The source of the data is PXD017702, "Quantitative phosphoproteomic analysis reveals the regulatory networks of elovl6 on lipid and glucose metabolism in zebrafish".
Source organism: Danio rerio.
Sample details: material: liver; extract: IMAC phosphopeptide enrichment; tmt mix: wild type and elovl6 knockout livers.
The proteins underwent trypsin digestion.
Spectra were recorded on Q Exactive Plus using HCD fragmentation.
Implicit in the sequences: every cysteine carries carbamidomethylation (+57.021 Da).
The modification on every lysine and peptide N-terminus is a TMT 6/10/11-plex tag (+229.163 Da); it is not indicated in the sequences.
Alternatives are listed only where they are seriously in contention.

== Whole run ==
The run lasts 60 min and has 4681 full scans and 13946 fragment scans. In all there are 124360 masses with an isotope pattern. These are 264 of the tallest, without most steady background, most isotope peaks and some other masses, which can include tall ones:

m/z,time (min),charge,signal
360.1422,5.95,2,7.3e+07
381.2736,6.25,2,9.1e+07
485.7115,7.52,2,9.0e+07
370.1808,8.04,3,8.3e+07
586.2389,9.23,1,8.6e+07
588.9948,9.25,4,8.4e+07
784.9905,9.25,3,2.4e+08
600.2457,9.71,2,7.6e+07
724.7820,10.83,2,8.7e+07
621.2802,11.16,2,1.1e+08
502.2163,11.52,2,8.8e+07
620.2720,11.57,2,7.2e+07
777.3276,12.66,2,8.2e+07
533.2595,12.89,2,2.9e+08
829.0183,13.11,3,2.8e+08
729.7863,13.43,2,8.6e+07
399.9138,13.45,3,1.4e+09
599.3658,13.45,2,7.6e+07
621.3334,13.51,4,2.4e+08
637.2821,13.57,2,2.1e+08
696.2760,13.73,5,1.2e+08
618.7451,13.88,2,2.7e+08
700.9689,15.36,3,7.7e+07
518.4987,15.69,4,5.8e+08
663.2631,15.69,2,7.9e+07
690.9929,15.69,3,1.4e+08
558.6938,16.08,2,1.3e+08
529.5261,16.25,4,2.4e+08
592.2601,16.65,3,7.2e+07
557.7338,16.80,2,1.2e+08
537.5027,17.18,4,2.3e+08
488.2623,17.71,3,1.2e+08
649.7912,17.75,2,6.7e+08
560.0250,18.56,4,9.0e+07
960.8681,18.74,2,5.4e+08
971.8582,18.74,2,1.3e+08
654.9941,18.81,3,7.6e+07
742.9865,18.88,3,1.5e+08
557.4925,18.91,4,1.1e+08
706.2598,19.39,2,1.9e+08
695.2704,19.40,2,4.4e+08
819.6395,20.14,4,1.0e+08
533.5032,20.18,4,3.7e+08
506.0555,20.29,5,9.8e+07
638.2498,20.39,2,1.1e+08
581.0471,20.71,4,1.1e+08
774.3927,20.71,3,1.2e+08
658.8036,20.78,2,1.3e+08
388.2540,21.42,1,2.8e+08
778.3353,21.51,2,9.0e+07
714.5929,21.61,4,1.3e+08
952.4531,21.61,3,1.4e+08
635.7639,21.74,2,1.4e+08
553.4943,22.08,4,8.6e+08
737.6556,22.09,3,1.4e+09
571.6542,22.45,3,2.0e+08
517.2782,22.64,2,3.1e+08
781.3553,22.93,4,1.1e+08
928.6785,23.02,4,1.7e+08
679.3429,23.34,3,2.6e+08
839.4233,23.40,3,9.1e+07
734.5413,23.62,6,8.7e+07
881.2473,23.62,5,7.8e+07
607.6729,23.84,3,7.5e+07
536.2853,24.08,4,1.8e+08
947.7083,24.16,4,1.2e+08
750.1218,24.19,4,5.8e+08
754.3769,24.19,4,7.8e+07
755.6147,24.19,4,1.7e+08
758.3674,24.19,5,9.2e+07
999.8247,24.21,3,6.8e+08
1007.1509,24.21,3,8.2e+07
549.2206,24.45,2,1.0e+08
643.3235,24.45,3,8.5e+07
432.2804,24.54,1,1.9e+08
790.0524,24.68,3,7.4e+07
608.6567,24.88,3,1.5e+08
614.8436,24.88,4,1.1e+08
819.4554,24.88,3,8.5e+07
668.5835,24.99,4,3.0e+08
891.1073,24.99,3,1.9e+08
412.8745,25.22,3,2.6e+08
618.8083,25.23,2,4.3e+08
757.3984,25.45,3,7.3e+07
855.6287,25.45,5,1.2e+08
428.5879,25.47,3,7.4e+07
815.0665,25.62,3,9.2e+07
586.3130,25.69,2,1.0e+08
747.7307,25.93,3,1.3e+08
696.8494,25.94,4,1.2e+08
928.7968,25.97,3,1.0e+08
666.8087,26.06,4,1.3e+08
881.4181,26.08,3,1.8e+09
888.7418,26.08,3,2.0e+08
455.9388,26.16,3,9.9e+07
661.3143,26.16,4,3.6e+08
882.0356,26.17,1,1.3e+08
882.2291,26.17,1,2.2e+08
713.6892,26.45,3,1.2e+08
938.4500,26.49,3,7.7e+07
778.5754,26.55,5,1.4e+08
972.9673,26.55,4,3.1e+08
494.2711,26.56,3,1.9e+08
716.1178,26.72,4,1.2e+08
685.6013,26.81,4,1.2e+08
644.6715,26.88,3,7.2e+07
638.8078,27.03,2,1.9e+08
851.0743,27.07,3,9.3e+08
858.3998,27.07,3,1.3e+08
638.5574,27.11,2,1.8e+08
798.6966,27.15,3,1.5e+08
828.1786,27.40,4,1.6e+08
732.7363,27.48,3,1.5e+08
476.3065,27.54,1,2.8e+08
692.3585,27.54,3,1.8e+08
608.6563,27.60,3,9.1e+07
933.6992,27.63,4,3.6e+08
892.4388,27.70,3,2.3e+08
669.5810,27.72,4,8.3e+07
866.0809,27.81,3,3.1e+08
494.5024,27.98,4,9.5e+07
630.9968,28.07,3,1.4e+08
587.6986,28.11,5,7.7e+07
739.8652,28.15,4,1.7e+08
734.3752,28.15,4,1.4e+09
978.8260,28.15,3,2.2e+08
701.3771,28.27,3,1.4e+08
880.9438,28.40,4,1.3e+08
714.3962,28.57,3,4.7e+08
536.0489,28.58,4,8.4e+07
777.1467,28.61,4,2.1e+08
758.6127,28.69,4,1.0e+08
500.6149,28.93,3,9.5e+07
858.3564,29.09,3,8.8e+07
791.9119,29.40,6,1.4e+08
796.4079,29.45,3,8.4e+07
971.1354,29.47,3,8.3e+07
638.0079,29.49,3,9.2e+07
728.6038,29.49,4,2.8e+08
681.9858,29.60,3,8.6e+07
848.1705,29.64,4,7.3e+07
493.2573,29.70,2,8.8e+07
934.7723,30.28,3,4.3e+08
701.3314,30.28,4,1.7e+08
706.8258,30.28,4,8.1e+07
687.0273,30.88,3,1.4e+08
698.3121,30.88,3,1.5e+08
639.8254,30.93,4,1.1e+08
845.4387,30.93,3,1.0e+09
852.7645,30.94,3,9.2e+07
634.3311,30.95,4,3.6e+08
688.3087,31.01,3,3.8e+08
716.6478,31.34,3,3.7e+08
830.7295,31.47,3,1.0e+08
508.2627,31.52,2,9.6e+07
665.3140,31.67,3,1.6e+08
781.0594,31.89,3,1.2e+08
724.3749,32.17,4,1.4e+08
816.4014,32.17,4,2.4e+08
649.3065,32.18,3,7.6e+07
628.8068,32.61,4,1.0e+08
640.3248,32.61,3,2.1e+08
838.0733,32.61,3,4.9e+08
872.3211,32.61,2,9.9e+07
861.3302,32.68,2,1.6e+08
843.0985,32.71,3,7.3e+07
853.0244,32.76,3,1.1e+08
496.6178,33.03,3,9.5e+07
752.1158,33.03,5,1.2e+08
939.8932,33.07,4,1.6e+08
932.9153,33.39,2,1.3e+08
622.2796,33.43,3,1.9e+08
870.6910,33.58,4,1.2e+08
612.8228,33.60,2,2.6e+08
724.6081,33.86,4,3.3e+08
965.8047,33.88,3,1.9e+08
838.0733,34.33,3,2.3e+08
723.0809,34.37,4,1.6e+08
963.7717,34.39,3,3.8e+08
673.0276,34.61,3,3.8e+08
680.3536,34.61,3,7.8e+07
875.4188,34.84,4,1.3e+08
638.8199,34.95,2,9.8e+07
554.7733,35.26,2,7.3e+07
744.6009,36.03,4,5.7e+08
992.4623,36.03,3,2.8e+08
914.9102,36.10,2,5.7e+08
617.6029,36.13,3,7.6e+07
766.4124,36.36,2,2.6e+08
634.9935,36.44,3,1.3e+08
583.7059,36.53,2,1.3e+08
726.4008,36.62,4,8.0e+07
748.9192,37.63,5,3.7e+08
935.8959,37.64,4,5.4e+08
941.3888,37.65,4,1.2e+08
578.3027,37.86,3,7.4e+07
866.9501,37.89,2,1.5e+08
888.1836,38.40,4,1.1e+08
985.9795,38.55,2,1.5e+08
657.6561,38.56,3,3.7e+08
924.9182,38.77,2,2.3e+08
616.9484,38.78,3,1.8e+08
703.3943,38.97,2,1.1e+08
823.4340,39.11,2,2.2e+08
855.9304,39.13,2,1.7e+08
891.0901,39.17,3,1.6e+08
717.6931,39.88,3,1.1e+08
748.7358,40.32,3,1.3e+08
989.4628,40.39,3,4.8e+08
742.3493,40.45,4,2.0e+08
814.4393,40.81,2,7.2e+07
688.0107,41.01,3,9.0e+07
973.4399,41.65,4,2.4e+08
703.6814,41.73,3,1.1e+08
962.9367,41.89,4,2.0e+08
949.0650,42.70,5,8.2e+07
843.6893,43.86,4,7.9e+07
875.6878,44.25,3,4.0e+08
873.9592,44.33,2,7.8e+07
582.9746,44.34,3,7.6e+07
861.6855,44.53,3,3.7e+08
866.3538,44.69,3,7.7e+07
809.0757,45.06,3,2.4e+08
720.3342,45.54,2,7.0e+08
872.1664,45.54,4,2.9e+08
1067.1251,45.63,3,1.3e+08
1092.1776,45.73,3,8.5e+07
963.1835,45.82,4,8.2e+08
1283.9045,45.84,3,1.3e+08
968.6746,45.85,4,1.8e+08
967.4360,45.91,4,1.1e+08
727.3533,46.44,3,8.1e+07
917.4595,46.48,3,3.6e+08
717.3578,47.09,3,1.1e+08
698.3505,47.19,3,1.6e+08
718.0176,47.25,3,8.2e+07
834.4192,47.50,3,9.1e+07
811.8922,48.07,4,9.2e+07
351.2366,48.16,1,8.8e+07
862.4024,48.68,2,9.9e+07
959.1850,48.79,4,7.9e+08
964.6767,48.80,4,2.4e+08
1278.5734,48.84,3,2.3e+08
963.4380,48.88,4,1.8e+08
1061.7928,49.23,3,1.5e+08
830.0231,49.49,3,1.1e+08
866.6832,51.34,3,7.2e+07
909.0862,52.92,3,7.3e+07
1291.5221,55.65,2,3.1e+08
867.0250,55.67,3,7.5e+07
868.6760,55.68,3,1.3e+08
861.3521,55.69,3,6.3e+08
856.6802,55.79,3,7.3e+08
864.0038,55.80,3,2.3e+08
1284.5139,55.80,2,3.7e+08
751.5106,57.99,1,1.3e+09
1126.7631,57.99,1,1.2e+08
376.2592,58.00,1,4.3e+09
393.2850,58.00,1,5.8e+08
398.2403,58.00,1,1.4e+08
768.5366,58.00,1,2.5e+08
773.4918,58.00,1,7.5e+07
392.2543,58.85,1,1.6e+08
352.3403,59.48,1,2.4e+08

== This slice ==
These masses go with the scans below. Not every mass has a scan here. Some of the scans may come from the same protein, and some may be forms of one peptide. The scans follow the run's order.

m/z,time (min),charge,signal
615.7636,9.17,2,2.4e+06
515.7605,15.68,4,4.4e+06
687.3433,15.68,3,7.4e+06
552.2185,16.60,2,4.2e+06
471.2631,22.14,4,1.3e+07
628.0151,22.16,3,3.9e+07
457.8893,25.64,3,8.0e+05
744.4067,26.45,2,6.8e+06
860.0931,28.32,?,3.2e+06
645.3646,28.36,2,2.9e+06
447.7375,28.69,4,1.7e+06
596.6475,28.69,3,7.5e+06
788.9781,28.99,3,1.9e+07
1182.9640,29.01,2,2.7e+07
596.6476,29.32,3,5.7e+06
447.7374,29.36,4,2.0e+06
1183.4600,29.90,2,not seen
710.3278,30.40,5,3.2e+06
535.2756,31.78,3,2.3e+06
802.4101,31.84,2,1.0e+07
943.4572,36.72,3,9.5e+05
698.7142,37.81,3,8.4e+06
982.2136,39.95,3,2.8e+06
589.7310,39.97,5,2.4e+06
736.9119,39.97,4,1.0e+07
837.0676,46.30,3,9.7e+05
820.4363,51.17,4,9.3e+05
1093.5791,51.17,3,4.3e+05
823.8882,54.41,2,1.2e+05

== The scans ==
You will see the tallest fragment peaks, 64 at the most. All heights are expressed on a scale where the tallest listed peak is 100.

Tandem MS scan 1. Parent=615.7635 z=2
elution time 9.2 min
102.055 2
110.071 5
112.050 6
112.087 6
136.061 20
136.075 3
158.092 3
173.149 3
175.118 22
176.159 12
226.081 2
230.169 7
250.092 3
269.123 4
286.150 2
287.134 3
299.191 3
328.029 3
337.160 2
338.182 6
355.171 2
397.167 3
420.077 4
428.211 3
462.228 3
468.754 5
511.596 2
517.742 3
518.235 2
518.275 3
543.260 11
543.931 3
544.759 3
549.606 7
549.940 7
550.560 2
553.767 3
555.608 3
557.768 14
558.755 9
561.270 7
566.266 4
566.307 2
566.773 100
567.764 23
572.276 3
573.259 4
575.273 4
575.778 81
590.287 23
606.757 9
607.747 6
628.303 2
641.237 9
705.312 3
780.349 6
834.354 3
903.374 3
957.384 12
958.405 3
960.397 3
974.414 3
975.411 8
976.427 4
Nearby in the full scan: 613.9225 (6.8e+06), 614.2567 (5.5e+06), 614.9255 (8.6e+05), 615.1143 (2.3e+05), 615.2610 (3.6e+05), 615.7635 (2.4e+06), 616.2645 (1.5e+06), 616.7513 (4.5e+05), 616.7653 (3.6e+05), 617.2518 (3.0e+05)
Annotation:
mz,ion
175.118,y_1
462.228,y_4
590.287,y_5
705.312,y_6
834.354,y_7
397.167,b_1
641.237,b_3
158.092,y_1-NH3
286.150,y_2-H2O
287.134,y_2-NH3
572.276,y_5-H2O
573.259,y_5-NH3
543.260,b_3-H3PO4
566.773,p-H3PO4 2+
606.757,p-H2O 2+
102.055,E immonium
112.087,R-NH3 immonium
230.169,whole tag
Proposed sequence: S(+79.97)EDQGTER, 0.99
Protein: Eukaryotic translation initiation factor 4B (eif4ba, A0A0R4IMF6)

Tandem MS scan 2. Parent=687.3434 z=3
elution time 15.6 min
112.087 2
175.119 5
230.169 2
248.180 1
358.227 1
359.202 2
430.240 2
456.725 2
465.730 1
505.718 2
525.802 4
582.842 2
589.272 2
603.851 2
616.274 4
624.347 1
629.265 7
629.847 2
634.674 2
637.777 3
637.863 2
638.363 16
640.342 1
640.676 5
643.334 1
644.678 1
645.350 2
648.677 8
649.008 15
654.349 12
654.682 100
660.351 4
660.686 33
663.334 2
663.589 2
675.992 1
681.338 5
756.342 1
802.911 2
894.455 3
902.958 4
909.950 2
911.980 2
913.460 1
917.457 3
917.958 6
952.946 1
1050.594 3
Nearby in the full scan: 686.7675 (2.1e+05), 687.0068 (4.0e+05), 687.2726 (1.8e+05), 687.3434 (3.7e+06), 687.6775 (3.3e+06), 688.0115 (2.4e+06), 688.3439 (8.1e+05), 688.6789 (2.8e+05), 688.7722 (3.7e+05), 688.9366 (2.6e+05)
Annotation:
mz,ion
175.119,y_1
359.202,y_3
430.240,y_4
505.718,y_8 2+
358.227,b_1
1050.594,b_5
525.802,b_5 2+
603.851,b_6 2+
756.342,y_7-H3PO4
456.725,y_8-H3PO4 2+
802.911,y_12-H3PO4 2+
638.363,b_7-H3PO4 2+
654.682,p-H3PO4 3+
681.338,p-H2O 3+
112.087,R-NH3 immonium
230.169,whole tag
Proposed sequence: QYKGDRS(+79.97)PCAPSR, 0.99
Protein: Polypyrimidine tract-binding protein 1 (ptbp3, E7FB37)

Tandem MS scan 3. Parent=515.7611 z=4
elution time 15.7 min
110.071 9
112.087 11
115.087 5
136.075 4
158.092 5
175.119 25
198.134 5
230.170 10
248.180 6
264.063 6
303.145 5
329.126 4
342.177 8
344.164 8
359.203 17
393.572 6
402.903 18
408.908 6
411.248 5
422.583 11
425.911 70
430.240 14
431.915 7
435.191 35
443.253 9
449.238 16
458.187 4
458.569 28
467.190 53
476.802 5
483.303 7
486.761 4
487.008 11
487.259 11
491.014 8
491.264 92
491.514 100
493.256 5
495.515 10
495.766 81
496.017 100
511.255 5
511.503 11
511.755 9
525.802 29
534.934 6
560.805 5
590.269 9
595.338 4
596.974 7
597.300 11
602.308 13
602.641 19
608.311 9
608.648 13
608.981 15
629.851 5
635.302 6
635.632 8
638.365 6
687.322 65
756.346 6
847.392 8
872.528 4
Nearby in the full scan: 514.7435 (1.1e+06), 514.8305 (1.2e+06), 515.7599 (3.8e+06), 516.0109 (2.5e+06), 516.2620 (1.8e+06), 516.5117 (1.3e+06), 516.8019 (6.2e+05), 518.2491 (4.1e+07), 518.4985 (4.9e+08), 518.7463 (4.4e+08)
Same neutral mass as scan 2, at another charge and at about the same time. Shared peaks include scan 2's b_5 2+, y_1, y_3 and y_4.
Annotation:
mz,ion
175.119,y_1
359.203,y_3
430.240,y_4
590.269,y_5
687.322,y_6
344.164,y_6 2+
525.802,b_5 2+
402.903,b_6 3+
458.569,b_7 3+
158.092,y_1-NH3
342.177,y_3-NH3
756.346,y_7-H3PO4
595.338,b_6-NH3 2+
638.365,b_7-H3PO4 2+
491.264,p-H3PO4 4+
511.255,p-H2O 4+
511.503,p-NH3 4+
329.126,int(PCA)
112.087,R-NH3 immonium
136.075,Y immonium
230.170,whole tag
491.514,p-H3PO4 4+ isotope
511.755,p-NH3 4+ isotope
Proposed sequence: QYKGDRS(+79.97)PCAPSR, 0.98
Protein: Polypyrimidine tract-binding protein 1 (ptbp3, E7FB37)

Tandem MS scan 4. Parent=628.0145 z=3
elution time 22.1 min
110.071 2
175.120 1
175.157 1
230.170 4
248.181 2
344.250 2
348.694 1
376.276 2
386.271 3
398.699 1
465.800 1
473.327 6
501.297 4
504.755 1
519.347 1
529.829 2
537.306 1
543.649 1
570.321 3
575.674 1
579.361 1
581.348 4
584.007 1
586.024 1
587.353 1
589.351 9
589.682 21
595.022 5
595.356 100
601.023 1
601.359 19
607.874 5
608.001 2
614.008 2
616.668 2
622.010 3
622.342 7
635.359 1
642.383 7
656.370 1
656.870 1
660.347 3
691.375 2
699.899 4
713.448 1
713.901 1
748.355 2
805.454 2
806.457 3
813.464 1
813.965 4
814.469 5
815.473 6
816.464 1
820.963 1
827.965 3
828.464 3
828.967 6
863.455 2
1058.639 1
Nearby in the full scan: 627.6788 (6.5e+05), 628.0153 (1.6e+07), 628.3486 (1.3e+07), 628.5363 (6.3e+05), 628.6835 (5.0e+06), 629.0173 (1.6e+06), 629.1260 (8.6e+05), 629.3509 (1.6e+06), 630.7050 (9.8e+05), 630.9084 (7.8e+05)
Annotation:
mz,ion
376.276,y_1
473.327,y_2
465.800,y_6 2+
529.829,y_8 2+
579.361,y_9 2+
607.874,y_10 2+
691.375,y_11 2+
386.271,b_1
501.297,b_2
713.448,y_4-NH3
642.383,y_11-H3PO4 2+
699.899,y_12-H3PO4 2+
570.321,b_3-H3PO4
656.370,b_11-H3PO4 2+
595.356,p-H3PO4 3+
622.010,p-H2O 3+
622.342,p-NH3 3+
230.170,whole tag
656.870,b_11-H3PO4 2+ isotope
Proposed sequence: RDS(+79.97)GVGASLTRPK, 0.99
Protein: StAR-related lipid transfer protein 13 (stard13b, A0A8M2B4H2)

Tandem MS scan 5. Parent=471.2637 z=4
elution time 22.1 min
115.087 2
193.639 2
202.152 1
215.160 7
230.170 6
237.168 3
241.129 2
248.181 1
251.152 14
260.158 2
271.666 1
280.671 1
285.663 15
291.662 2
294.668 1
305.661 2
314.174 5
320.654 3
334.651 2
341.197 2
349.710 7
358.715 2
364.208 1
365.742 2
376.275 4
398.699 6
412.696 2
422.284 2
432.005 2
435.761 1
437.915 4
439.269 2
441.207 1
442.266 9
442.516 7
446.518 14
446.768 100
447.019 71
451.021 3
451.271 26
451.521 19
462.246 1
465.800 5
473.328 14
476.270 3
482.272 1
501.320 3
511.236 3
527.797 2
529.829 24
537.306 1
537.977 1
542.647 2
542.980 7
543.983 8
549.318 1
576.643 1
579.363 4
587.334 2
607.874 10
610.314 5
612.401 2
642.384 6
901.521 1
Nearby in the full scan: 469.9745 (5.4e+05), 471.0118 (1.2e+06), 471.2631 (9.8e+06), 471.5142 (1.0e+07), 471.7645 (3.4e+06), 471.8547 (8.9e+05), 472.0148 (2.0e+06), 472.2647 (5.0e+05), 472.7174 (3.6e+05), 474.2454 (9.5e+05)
The same neutral mass as scan 4, at another charge and at about the same time. Shared peaks include that scan's y_1, y_2, y_6 2+, y_8 2+, y_9 2+ and y_10 2+.
Annotation:
mz,ion
376.275,y_1
473.328,y_2
237.168,y_2 2+
365.742,y_4 2+
422.284,y_5 2+
465.800,y_6 2+
501.320,y_7 2+
529.829,y_8 2+
579.363,y_9 2+
607.874,y_10 2+
193.639,b_1 2+
251.152,b_2 2+
334.651,b_3 2+
412.696,b_5 2+
441.207,b_6 2+
612.401,y_3-NH3
642.384,y_11-H3PO4 2+
285.663,b_3-H3PO4 2+
314.174,b_4-H3PO4 2+
511.236,b_8-H2O 2+
527.797,b_9-H3PO4 2+
446.768,p-H3PO4 4+
230.170,whole tag
447.019,p-H3PO4 4+ isotope
Proposed sequence: RDS(+79.97)GVGASLTRPK, 0.99
Protein: StAR-related lipid transfer protein 13 (stard13b, A0A8M2B4H2)

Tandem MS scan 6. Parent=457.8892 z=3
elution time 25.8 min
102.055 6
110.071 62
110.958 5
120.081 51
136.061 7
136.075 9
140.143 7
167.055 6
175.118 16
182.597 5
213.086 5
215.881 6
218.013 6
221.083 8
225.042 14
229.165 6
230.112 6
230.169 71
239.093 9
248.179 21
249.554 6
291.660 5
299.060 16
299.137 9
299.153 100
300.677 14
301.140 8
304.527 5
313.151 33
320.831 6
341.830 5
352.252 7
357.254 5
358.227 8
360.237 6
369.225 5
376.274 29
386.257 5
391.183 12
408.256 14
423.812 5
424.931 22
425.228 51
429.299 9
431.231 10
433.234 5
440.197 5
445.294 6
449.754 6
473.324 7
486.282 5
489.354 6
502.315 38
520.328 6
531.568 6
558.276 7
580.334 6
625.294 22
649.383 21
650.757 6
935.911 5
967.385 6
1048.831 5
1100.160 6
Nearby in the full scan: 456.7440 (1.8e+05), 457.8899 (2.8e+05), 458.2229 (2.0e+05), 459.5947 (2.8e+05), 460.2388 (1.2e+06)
Annotation: nothing assigned
Proposed sequence: unassigned

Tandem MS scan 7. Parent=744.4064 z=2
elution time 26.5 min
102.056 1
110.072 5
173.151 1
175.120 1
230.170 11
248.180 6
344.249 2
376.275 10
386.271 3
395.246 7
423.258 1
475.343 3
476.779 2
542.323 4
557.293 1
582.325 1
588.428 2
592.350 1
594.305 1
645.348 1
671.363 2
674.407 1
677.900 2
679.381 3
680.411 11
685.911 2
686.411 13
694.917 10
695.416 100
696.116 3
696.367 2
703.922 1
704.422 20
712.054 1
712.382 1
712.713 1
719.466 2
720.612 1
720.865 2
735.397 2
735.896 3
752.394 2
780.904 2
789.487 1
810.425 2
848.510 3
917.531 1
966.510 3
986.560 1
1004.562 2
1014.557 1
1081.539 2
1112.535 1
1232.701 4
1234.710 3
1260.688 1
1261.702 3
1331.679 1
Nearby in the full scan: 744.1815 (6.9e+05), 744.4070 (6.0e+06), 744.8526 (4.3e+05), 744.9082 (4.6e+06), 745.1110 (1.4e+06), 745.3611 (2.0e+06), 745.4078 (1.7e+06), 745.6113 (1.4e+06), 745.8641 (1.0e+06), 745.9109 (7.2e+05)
Annotation:
mz,ion
376.275,y_1
475.343,y_2
588.428,y_3
719.466,y_4
848.510,y_5
386.271,b_1
1112.535,b_7
917.531,y_6-H3PO4
1004.562,y_7-H3PO4
542.323,b_3-H3PO4
671.363,b_4-H3PO4
1014.557,b_7-H3PO4
695.416,p-H3PO4 2+
735.397,p-H2O 2+
735.896,p-NH3 2+
102.056,E immonium
230.170,whole tag
Proposed sequence: RSS(+79.97)EMLVK, 0.75 or RS(+79.97)SEMLVK, 0.25
The site of the modification is ambiguous.
Protein: Kinesin light chain (klc1b, Q7ZVT4)

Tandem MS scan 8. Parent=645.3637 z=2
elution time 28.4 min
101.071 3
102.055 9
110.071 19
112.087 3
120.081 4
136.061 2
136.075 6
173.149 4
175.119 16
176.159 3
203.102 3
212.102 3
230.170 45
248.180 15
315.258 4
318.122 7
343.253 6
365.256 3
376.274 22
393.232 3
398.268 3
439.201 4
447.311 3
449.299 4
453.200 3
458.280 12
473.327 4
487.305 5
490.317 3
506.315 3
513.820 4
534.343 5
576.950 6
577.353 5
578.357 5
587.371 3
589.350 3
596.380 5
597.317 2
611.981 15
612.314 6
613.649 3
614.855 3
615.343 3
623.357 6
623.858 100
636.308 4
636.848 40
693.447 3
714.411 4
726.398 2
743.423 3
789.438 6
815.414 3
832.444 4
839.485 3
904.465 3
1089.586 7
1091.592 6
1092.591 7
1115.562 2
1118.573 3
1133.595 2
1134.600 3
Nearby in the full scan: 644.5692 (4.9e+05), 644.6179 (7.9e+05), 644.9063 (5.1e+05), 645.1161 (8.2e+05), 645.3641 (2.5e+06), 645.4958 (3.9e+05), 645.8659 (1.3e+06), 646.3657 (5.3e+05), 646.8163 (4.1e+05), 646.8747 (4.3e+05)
Annotation: nothing assigned
Proposed sequence: no reliable match

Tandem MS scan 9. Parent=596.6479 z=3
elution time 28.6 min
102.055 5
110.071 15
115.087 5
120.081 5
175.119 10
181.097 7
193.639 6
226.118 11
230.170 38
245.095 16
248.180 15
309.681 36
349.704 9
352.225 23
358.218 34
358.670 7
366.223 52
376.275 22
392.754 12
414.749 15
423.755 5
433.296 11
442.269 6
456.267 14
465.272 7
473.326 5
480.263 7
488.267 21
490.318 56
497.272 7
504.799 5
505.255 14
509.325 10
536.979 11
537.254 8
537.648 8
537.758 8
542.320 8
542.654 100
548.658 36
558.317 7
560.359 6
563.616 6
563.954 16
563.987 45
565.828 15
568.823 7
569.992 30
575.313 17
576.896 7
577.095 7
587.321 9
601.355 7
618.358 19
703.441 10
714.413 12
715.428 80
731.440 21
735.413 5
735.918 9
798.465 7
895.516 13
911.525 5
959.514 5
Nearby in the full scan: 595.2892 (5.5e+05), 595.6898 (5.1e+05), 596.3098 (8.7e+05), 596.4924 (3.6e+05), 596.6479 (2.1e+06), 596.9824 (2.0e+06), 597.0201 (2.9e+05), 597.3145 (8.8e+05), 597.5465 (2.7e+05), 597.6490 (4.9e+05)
Annotation:
mz,ion
376.275,y_1
433.296,y_2
490.318,y_3
715.428,y_5
358.218,y_5 2+
959.514,y_7
480.263,y_7 2+
193.639,b_1 2+
358.670,b_3 2+
537.254,b_6 2+
601.355,y_4-NH3
349.704,y_5-NH3 2+
798.465,y_6-CH4SO
895.516,y_7-CH4SO
618.358,b_3-H3PO4
309.681,b_3-H3PO4 2+
731.440,b_4-H3PO4
366.223,b_4-H3PO4 2+
414.749,b_5-H3PO4 2+
488.267,b_6-H3PO4 2+
563.987,p-H3PO4 3+
575.313,p-CH4SO 3+
226.118,int(PQ)
245.095,int(PM(+15.99))
230.170,whole tag
537.758,b_6 2+ isotope
Proposed sequence: RYS(+79.97)LPM(+15.99)PQGGK, 0.99
Protein: RNA-binding protein NOB1 (nob1, I3ISV3)

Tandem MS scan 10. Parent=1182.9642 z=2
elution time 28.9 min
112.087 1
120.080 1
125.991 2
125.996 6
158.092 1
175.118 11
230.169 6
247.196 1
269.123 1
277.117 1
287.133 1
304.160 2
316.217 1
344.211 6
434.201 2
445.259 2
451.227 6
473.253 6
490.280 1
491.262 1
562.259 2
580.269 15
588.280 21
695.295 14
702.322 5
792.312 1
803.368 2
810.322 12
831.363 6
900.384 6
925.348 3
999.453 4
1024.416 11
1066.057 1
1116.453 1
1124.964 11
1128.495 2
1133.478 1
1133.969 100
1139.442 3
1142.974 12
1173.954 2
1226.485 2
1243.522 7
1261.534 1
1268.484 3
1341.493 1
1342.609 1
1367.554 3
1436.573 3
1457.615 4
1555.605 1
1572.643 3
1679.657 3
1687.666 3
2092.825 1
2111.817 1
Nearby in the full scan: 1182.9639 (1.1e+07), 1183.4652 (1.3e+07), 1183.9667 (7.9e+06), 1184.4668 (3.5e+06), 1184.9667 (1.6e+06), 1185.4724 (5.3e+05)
Annotation:
mz,ion
175.118,y_1
304.160,y_2
451.227,y_3
580.269,y_4
695.295,y_5
810.322,y_6
925.348,y_7
1024.416,y_8
1139.442,y_9
1268.484,y_10
1367.554,y_11
344.211,b_1
473.253,b_2
588.280,b_3
702.322,b_4
831.363,b_5
1341.493,b_9
1555.605,b_11
158.092,y_1-NH3
287.133,y_2-NH3
434.201,y_3-NH3
562.259,y_4-H2O
792.312,y_6-H2O
1436.573,y_12-H3PO4
1679.657,y_14-H3PO4
900.384,b_6-H3PO4
999.453,b_7-H3PO4
1128.495,b_8-H3PO4
1243.522,b_9-H3PO4
1457.615,b_11-H3PO4
1572.643,b_12-H3PO4
1687.666,b_13-H3PO4
2092.825,b_16-H3PO4
316.217,a_1
445.259,a_2
803.368,a_5
1133.969,p-H3PO4 2+
1173.954,p-H2O 2+
277.117,int(EF)
112.087,R-NH3 immonium
120.080,F immonium
230.169,whole tag
Proposed sequence: NEDNES(+79.97)VEDVDDDEFER, 0.99
Protein: CCAAT/enhancer-binding protein zeta (cebpz, F1R9Z2)

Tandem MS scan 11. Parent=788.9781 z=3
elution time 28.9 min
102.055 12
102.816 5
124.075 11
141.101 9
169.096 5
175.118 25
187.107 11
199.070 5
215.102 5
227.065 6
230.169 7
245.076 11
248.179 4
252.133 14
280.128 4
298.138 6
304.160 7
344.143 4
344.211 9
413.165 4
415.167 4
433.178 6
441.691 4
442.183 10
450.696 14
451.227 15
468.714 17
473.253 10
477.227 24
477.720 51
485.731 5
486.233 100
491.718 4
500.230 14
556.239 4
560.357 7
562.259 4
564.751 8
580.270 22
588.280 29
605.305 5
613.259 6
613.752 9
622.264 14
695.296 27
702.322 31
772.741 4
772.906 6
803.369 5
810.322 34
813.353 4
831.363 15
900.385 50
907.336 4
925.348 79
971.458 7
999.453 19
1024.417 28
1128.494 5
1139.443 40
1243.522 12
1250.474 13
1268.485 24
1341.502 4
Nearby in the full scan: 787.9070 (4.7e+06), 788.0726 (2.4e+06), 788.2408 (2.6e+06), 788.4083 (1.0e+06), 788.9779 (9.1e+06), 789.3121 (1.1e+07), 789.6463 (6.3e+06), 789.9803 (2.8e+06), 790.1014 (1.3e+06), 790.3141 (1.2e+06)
The same neutral mass as scan 10, at another charge and at about the same time. Recurring here: that scan's y_3, y_4, y_5, y_6, y_7, y_8, y_9 and y_10.
Annotation:
mz,ion
175.118,y_1
304.160,y_2
451.227,y_3
580.270,y_4
695.296,y_5
810.322,y_6
925.348,y_7
1024.417,y_8
1139.443,y_9
1268.485,y_10
344.211,b_1
473.253,b_2
588.280,b_3
702.322,b_4
831.363,b_5
1341.502,b_9
562.259,y_4-H2O
907.336,y_7-H2O
1250.474,y_10-H2O
813.353,b_5-H2O
900.385,b_6-H3PO4
999.453,b_7-H3PO4
1128.494,b_8-H3PO4
1243.522,b_9-H3PO4
803.369,a_5
187.107,int(DV-CO)
215.102,int(DV)
227.065,int(ED-H2O)
245.076,int(ED)
344.143,int(VED)
102.055,E immonium
230.169,whole tag
Proposed sequence: NEDNES(+79.97)VEDVDDDEFER, 0.99
Protein: CCAAT/enhancer-binding protein zeta (cebpz, F1R9Z2)

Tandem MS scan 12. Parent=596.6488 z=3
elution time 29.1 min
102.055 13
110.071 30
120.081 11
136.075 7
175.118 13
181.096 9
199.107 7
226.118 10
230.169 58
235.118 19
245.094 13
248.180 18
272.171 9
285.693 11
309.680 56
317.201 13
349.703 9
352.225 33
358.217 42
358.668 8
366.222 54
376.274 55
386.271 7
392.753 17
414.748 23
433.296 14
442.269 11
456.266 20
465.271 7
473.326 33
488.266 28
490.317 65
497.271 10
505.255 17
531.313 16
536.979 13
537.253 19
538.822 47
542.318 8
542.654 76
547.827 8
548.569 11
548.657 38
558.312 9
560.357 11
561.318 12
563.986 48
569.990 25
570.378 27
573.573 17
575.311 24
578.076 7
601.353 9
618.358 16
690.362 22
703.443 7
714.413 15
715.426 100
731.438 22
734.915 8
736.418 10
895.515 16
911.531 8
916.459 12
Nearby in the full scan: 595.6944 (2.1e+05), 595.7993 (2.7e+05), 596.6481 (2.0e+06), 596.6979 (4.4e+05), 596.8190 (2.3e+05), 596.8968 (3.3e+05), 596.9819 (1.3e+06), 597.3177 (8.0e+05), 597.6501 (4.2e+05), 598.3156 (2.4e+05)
The same precursor as scan 9. Recurring here: that scan's b_3 2+, b_6 2+, y_1, y_2, y_3, y_5 and y_5 2+.
Annotation:
mz,ion
376.274,y_1
433.296,y_2
490.317,y_3
715.426,y_5
358.217,y_5 2+
386.271,b_1
358.668,b_3 2+
537.253,b_6 2+
601.353,y_4-NH3
349.703,y_5-NH3 2+
895.515,y_7-CH4SO
618.358,b_3-H3PO4
309.680,b_3-H3PO4 2+
731.438,b_4-H3PO4
366.222,b_4-H3PO4 2+
414.748,b_5-H3PO4 2+
488.266,b_6-H3PO4 2+
563.986,p-H3PO4 3+
575.311,p-CH4SO 3+
226.118,int(PQ)
245.094,int(PM(+15.99))
136.075,Y immonium
230.169,whole tag
Proposed sequence: RYS(+79.97)LPM(+15.99)PQGGK, 0.99
Protein: RNA-binding protein NOB1 (nob1, I3ISV3)

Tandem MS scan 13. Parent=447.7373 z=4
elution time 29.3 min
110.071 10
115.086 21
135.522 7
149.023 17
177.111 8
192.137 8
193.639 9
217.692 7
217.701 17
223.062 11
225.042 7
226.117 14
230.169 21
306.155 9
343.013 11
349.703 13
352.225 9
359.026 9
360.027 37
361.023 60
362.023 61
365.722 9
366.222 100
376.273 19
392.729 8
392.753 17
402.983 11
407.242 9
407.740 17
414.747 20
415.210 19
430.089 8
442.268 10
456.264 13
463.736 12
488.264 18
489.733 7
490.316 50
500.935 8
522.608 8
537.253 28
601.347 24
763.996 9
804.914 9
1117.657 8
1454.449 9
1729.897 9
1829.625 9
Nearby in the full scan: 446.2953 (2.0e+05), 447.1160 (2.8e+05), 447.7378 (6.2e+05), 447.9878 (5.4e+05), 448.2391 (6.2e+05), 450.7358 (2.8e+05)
The same neutral mass as scan 9, in a different charge state. Recurring here: scan 9's b_1 2+, b_6 2+, y_1 and y_3.
Annotation:
mz,ion
376.273,y_1
490.316,y_3
193.639,b_1 2+
415.210,b_4 2+
463.736,b_5 2+
537.253,b_6 2+
601.347,y_4-NH3
349.703,y_5-NH3 2+
366.222,b_4-H3PO4 2+
414.747,b_5-H3PO4 2+
488.264,b_6-H3PO4 2+
230.169,whole tag
Proposed sequence: RYS(+79.97)LPM(+15.99)PQGGK, 0.99
Protein: RNA-binding protein NOB1 (nob1, I3ISV3)

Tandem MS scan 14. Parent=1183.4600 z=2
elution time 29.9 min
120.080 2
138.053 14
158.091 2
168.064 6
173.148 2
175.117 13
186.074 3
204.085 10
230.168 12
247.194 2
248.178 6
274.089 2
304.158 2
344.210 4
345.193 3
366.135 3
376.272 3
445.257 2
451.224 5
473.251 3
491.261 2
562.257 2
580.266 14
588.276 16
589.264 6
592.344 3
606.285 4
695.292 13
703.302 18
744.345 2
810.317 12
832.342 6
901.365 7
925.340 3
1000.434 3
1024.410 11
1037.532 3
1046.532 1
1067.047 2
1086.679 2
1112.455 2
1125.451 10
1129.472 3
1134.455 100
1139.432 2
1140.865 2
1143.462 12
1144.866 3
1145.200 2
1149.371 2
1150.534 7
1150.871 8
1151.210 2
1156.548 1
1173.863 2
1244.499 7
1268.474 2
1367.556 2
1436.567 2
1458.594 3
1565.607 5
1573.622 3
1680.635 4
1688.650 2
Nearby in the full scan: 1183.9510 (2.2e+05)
Against scan 10, the neutral mass is about 0.99 Da heavier. Shared peaks include that scan's y_4, y_5, y_6, y_7, y_8, y_9, y_10 and y_11. Shifted by that mass: that scan's b_4 to 703.302, b_5 to 832.342.
Annotation:
mz,ion
175.117,y_1
304.158,y_2
451.224,y_3
580.266,y_4
695.292,y_5
810.317,y_6
925.340,y_7
1024.410,y_8
1139.432,y_9
1268.474,y_10
1367.556,y_11
344.210,b_1
473.251,b_2
588.276,b_3
703.302,b_4
832.342,b_5
158.091,y_1-NH3
562.257,y_4-H2O
1436.567,y_12-H3PO4
1565.607,y_13-H3PO4
1680.635,y_14-H3PO4
901.365,b_6-H3PO4
1000.434,b_7-H3PO4
1129.472,b_8-H3PO4
1244.499,b_9-H3PO4
1458.594,b_11-H3PO4
1573.622,b_12-H3PO4
1688.650,b_13-H3PO4
445.257,a_2
1134.455,p-H3PO4 2+
120.080,F immonium
230.168,whole tag
Proposed sequence: NEDN(+0.98)ES(+79.97)VEDVDDDEFER, 0.90
Protein: CCAAT/enhancer-binding protein zeta (cebpz, F1R9Z2)

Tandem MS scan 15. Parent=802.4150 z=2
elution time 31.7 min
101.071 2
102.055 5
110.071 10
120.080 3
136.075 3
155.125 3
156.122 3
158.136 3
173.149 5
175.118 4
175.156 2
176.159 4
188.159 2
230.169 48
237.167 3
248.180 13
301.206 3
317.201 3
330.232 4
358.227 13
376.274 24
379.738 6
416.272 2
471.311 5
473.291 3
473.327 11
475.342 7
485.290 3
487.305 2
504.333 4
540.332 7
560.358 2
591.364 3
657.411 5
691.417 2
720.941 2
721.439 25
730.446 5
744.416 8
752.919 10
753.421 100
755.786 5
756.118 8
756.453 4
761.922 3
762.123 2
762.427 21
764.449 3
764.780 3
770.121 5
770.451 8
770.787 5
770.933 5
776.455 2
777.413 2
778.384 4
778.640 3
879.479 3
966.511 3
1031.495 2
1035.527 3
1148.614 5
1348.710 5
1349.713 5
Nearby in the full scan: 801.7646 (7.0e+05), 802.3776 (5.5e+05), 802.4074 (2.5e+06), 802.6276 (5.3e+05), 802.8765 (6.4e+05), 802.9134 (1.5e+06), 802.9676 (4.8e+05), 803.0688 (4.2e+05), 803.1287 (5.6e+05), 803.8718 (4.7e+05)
Annotation:
mz,ion
376.274,y_1
475.342,y_2
691.417,y_4
879.479,y_6
966.511,y_7
358.227,b_1
471.311,b_2
1035.527,y_8-H3PO4
1148.614,y_9-H3PO4
540.332,b_3-H3PO4
1031.495,b_8-H3PO4
330.232,a_1
753.421,p-H3PO4 2+
101.071,Q immonium
102.055,E immonium
230.169,whole tag
Proposed sequence: QLS(+79.97)SGMSEVK, 0.98
Protein: Heat shock protein beta-1 (hspb1, A4VAK4)

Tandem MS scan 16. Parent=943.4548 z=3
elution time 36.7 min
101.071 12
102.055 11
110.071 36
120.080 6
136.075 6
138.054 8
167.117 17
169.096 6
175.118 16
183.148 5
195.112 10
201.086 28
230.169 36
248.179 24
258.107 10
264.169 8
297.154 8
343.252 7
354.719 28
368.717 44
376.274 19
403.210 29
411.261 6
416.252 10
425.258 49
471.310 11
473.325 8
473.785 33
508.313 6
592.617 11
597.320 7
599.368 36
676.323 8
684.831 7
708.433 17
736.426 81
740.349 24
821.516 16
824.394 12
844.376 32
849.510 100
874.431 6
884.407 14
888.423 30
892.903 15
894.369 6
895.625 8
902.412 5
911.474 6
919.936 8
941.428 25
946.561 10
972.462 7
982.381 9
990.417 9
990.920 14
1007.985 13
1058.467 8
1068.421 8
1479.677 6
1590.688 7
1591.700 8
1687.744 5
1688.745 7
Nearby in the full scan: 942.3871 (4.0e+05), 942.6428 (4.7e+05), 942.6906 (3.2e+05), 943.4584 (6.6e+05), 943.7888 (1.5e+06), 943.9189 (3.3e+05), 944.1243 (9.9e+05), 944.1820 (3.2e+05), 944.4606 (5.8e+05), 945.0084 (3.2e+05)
Annotation:
mz,ion
175.118,y_1
403.210,y_3
982.381,y_8
990.417,y_18 2+
343.252,b_1
471.310,b_2
599.368,b_3
736.426,b_4
368.717,b_4 2+
849.510,b_5
425.258,b_5 2+
946.561,b_6
473.785,b_6 2+
884.407,y_8-H3PO4
1058.467,y_10-H3PO4
1590.688,y_15-H3PO4
1687.744,y_16-H3PO4
844.376,y_16-H3PO4 2+
892.903,y_17-H3PO4 2+
941.428,y_18-H3PO4 2+
416.252,b_5-H2O 2+
708.433,a_4
821.516,a_5
167.117,int(PP-CO)
195.112,int(PP)
101.071,Q immonium
110.071,H immonium
136.075,Y immonium
230.169,whole tag
990.920,y_18 2+ isotope
1591.700,y_15-H3PO4 isotope
1688.745,y_16-H3PO4 isotope
Proposed sequence: LQQHLPPPPQGSYSSPPSMS(+79.97)PMR, 0.75 or LQQHLPPPPQGSYSSPPS(+79.97)MSPMR, 0.15 or LQQHLPPPPQGSYSS(+79.97)PPSMSPMR, 0.05
The site of the modification is ambiguous.
Protein: Chromodomain-helicase-DNA-binding protein 7 (chd7, F1QGL1)

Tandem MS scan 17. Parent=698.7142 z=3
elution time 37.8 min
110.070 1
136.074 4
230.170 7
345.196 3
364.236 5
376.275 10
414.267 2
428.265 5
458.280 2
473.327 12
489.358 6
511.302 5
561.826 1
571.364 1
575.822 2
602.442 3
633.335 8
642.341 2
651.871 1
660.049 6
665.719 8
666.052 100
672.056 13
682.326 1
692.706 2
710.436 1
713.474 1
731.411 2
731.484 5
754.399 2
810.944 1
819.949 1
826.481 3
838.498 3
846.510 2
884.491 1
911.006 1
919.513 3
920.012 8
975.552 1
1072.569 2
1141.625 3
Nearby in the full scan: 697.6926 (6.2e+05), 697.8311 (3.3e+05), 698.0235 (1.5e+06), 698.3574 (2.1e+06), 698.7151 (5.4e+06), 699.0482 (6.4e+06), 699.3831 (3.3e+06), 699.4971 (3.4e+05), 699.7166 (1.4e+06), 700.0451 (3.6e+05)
Annotation:
mz,ion
376.275,y_1
489.358,y_2
602.442,y_3
731.484,y_4
846.510,y_5
975.552,y_6
345.196,b_1
458.280,b_2
571.364,b_3
364.236,b_4 2+
428.265,b_5 2+
682.326,b_9 2+
713.474,y_4-H2O
1141.625,y_8-H3PO4
826.481,y_12-H3PO4 2+
710.436,b_4-NH3
838.498,b_5-NH3
511.302,b_7-H3PO4 2+
575.822,b_8-H3PO4 2+
633.335,b_9-H3PO4 2+
754.399,b_11-H3PO4 2+
810.944,b_12-H3PO4 2+
666.052,p-H3PO4 3+
692.706,p-H2O 3+
230.170,whole tag
Proposed sequence: DIIRQPS(+79.97)EDEIIK, 0.99
Protein: Astrocytic phosphoprotein PEA-15 (pea15, E7FEH9)

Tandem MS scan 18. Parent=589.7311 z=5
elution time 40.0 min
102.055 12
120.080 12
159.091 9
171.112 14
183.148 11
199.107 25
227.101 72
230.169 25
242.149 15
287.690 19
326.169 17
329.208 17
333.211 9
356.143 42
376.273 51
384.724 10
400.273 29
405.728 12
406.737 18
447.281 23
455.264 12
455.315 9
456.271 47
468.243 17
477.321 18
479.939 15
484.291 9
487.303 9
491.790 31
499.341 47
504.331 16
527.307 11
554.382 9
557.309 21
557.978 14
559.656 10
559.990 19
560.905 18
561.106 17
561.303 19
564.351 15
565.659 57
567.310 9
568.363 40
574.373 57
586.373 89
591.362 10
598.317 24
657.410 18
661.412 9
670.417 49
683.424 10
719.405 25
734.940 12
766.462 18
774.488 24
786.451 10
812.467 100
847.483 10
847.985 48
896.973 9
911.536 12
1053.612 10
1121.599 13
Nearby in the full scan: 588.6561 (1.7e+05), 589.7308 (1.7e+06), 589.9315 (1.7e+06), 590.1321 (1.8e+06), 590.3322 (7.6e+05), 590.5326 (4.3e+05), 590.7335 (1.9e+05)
Annotation:
mz,ion
376.273,y_1
477.321,y_2
574.373,y_3
287.690,y_3 2+
719.405,y_8 2+
479.939,y_8 3+
896.973,y_11 2+
598.317,y_11 3+
400.273,b_2
499.341,b_3
586.373,b_4
683.424,b_5
812.467,b_6
911.536,b_7
1053.612,b_9
657.410,y_4-H3PO4
329.208,y_4-H3PO4 2+
786.451,y_5-H3PO4
670.417,y_8-H3PO4 2+
734.940,y_9-H3PO4 2+
847.985,y_11-H3PO4 2+
568.363,b_4-H2O
171.112,int(VA)
199.107,int(PT)
227.101,int(PE)
242.149,int(VAA)
326.169,int(PEV)
356.143,int(PEE)
455.315,int(PK)
468.243,int(PEVAA)
554.382,int(PKV)
567.310,int(PEVAAV)
102.055,E immonium
230.169,whole tag
Proposed sequence: AVVSPEVAAVPEEPKVET(+79.97)PTK, 0.99
Protein: Ribosome-binding protein 1b (rrbp1b, Q1LXR3)

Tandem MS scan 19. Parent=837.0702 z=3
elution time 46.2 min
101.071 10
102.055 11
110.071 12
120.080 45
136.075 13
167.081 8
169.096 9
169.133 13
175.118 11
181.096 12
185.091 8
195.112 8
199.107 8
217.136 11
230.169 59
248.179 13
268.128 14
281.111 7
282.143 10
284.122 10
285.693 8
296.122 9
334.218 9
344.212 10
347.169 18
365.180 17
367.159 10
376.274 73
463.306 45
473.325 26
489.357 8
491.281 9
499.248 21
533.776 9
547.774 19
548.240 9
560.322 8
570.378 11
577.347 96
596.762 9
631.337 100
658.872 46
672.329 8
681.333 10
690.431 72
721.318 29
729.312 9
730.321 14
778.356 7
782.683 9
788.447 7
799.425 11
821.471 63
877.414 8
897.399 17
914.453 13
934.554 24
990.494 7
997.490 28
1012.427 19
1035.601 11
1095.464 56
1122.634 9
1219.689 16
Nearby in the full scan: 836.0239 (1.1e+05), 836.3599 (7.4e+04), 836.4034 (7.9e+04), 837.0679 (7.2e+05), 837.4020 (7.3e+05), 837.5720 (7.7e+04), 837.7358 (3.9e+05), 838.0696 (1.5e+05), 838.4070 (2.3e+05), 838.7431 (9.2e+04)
Annotation:
mz,ion
376.274,y_1
463.306,y_2
577.347,y_3
690.431,y_4
821.471,y_5
934.554,y_6
1035.601,y_7
1122.634,y_8
1219.689,y_9
658.872,y_10 2+
344.212,b_1
491.281,b_2
729.312,b_4
897.399,b_6
1012.427,b_7
560.322,y_3-NH3
631.337,b_4-H3PO4
799.425,b_6-H3PO4
914.453,b_7-H3PO4
1095.464,b_8-H3PO4
167.081,int(PS-H2O)
169.096,int(PA)
185.091,int(PS)
195.112,int(PP)
282.143,int(PPS)
284.122,int(PAD)
120.080,F immonium
230.169,whole tag
Proposed sequence: NFGT(+79.97)PADT(+79.97)PPSTLMINSK, 0.99
Protein: Serine/threonine-protein kinase SMG1 (smg1, C5J7W8)

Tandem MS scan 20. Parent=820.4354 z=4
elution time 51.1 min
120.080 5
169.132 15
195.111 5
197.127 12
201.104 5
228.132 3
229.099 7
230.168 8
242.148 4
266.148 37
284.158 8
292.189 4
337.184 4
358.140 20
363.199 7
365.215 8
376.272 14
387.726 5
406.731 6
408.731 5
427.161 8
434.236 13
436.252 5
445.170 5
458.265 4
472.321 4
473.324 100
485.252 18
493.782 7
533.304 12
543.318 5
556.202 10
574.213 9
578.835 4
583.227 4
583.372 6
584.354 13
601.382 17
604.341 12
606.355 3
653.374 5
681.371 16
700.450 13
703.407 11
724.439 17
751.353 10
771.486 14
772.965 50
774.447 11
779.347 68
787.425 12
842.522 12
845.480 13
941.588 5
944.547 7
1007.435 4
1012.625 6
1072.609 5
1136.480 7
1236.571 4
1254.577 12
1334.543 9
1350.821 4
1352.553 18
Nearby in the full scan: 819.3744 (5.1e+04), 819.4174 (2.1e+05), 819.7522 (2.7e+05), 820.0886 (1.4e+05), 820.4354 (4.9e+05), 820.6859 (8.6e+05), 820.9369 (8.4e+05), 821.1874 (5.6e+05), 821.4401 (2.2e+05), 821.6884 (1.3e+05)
Annotation:
mz,ion
376.272,y_1
473.324,y_2
601.382,y_3
700.450,y_4
771.486,y_5
842.522,y_6
941.588,y_7
1012.625,y_8
1350.821,y_12
724.439,y_13 2+
772.965,y_14 2+
583.227,b_3
779.347,b_5
1007.435,b_7
1136.480,b_8
1352.553,b_10
583.372,y_3-H2O
584.354,y_3-NH3
485.252,b_3-H3PO4
681.371,b_5-H3PO4
1254.577,b_10-H3PO4
1334.543,b_10-H2O
751.353,a_5
169.132,int(PV-CO)
195.111,int(PP)
197.127,int(PV)
201.104,int(PM-CO)
228.132,int(VQ)
229.099,int(PM)
242.148,int(AAV)
266.148,int(PPA)
284.158,int(PVS)
337.184,int(PPAA)
358.140,int(PME)
363.199,int(PPPA)
434.236,int(PPPAA)
436.252,int(PPAAV)
445.170,int(PMES)
533.304,int(PPPAAV)
574.213,int(PMESE)
230.168,whole tag
Proposed sequence: EGS(+79.97)PVPMESEPVSVPPPAAVAVAAVQPK, 0.99
Protein: Forkhead box protein K2 (foxk2b, E7FFM9)

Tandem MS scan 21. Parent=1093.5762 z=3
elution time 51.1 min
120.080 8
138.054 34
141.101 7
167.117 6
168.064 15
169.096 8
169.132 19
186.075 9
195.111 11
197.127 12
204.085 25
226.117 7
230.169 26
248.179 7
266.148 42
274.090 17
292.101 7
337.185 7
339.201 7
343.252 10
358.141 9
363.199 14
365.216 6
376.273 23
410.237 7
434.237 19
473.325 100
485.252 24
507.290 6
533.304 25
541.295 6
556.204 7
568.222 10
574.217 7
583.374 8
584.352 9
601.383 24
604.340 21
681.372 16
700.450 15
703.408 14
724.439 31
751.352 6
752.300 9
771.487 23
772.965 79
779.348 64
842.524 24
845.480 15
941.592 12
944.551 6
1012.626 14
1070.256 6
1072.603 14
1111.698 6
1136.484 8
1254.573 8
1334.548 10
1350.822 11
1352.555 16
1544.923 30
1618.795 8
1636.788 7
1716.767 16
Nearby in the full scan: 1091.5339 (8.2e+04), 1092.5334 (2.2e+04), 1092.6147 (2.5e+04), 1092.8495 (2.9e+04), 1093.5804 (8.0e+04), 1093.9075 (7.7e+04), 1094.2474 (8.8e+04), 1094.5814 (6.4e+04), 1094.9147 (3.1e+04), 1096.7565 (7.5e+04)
Same neutral mass as scan 20, in a different charge state and at about the same time. Recurring here: that scan's y_4, y_5, y_6, y_7, y_8, y_12, y_13 2+ and y_14 2+.
Annotation:
mz,ion
376.273,y_1
473.325,y_2
601.383,y_3
700.450,y_4
771.487,y_5
842.524,y_6
941.592,y_7
1012.626,y_8
1111.698,y_9
1350.822,y_12
724.439,y_13 2+
1544.923,y_14
772.965,y_14 2+
779.348,b_5
1136.484,b_8
1352.555,b_10
583.374,y_3-H2O
584.352,y_3-NH3
485.252,b_3-H3PO4
681.372,b_5-H3PO4
1254.573,b_10-H3PO4
1334.548,b_10-H2O
1636.788,b_14-H3PO4
1716.767,b_14-H2O
751.352,a_5
141.101,int(PA-CO)
167.117,int(PP-CO)
169.096,int(PA)
169.132,int(PV-CO)
195.111,int(PP)
197.127,int(PV)
226.117,int(QP)
266.148,int(PPA)
337.185,int(PPAA)
339.201,int(PAAV)
358.141,int(PME)
363.199,int(PPPA)
410.237,int(PAAVA)
434.237,int(PPPAA)
507.290,int(PPAAVA)
533.304,int(PPPAAV)
574.217,int(PMESE)
230.169,whole tag
Proposed sequence: EGS(+79.97)PVPMESEPVSVPPPAAVAVAAVQPK, 0.99
Protein: Forkhead box protein K2 (foxk2b, E7FFM9)

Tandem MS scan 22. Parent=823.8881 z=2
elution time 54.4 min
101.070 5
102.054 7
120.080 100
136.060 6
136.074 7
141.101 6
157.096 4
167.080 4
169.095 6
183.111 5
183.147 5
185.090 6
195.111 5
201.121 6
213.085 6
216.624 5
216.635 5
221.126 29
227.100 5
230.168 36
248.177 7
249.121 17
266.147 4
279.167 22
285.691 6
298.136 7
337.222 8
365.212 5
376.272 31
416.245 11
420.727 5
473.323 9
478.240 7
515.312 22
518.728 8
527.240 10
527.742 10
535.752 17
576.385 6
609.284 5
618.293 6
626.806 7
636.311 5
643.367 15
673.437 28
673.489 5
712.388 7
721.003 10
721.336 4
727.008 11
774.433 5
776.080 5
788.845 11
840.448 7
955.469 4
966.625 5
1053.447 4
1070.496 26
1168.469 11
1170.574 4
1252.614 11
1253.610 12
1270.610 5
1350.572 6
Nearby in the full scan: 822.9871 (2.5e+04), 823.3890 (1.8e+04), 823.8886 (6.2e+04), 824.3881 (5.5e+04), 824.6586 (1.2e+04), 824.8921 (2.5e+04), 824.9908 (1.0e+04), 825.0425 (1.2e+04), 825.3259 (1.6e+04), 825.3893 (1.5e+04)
Annotation:
mz,ion
279.167,y_2
416.245,b_1
515.312,b_2
643.367,b_3
1053.447,b_6
1168.469,b_7
712.388,b_4-H3PO4
840.448,b_5-H3PO4
955.469,b_6-H3PO4
1070.496,b_7-H3PO4
1270.610,b_9-H3PO4
1350.572,b_9-H2O
101.070,Q immonium
120.080,F immonium
230.168,whole tag
Proposed sequence: WVQS(+79.97)QDDVTFL, 0.98
Protein: Leucine rich adaptor protein 1 (lurap1, A7MC09)

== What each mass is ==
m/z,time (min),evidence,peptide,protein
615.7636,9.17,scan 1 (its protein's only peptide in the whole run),S(+79.97)EDQGTER,eif4ba (rests on one peptide)
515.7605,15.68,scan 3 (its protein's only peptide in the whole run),QYKGDRS(+79.97)PCAPSR,ptbp3 (rests on one peptide)
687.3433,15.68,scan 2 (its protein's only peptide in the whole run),QYKGDRS(+79.97)PCAPSR,ptbp3 (rests on one peptide)
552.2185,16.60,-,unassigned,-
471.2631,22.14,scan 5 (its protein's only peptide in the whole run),RDS(+79.97)GVGASLTRPK,stard13b (rests on one peptide)
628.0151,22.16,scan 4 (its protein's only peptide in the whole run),RDS(+79.97)GVGASLTRPK,stard13b (rests on one peptide)
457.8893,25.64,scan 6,unassigned,-
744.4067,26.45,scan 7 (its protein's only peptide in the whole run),RSS(+79.97)EMLVK (site uncertain),klc1b (rests on one peptide)
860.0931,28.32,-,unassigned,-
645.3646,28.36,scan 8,unassigned,-
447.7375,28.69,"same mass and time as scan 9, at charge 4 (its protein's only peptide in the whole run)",RYS(+79.97)LPM(+15.99)PQGGK,nob1 (rests on one peptide)
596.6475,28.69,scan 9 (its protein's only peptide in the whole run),RYS(+79.97)LPM(+15.99)PQGGK,nob1 (rests on one peptide)
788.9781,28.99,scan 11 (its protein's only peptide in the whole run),NEDNES(+79.97)VEDVDDDEFER,cebpz (rests on one peptide)
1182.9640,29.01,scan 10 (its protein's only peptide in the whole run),NEDNES(+79.97)VEDVDDDEFER,cebpz (rests on one peptide)
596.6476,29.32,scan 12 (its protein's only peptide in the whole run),RYS(+79.97)LPM(+15.99)PQGGK,nob1 (rests on one peptide)
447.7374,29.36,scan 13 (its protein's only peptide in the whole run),RYS(+79.97)LPM(+15.99)PQGGK,nob1 (rests on one peptide)
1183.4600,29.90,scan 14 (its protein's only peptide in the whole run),NEDN(+0.98)ES(+79.97)VEDVDDDEFER,cebpz (rests on one peptide)
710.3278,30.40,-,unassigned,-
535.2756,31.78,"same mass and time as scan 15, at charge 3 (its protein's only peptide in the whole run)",QLS(+79.97)SGMSEVK,hspb1 (rests on one peptide)
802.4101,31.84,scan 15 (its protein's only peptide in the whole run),QLS(+79.97)SGMSEVK,hspb1 (rests on one peptide)
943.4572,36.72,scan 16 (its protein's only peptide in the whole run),LQQHLPPPPQGSYSSPPSMS(+79.97)PMR (site uncertain),chd7 (rests on one peptide)
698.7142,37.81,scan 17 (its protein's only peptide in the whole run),DIIRQPS(+79.97)EDEIIK,pea15 (rests on one peptide)
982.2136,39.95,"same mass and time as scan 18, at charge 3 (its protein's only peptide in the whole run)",AVVSPEVAAVPEEPKVET(+79.97)PTK,rrbp1b (rests on one peptide)
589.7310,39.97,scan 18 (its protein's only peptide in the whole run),AVVSPEVAAVPEEPKVET(+79.97)PTK,rrbp1b (rests on one peptide)
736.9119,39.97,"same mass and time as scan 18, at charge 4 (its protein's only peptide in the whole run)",AVVSPEVAAVPEEPKVET(+79.97)PTK,rrbp1b (rests on one peptide)
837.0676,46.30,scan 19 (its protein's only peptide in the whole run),NFGT(+79.97)PADT(+79.97)PPSTLMINSK,smg1 (rests on one peptide)
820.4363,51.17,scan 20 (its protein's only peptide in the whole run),EGS(+79.97)PVPMESEPVSVPPPAAVAVAAVQPK,foxk2b (rests on one peptide)
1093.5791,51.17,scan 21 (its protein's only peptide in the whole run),EGS(+79.97)PVPMESEPVSVPPPAAVAVAAVQPK,foxk2b (rests on one peptide)
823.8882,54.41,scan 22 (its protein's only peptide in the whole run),WVQS(+79.97)QDDVTFL,lurap1 (rests on one peptide)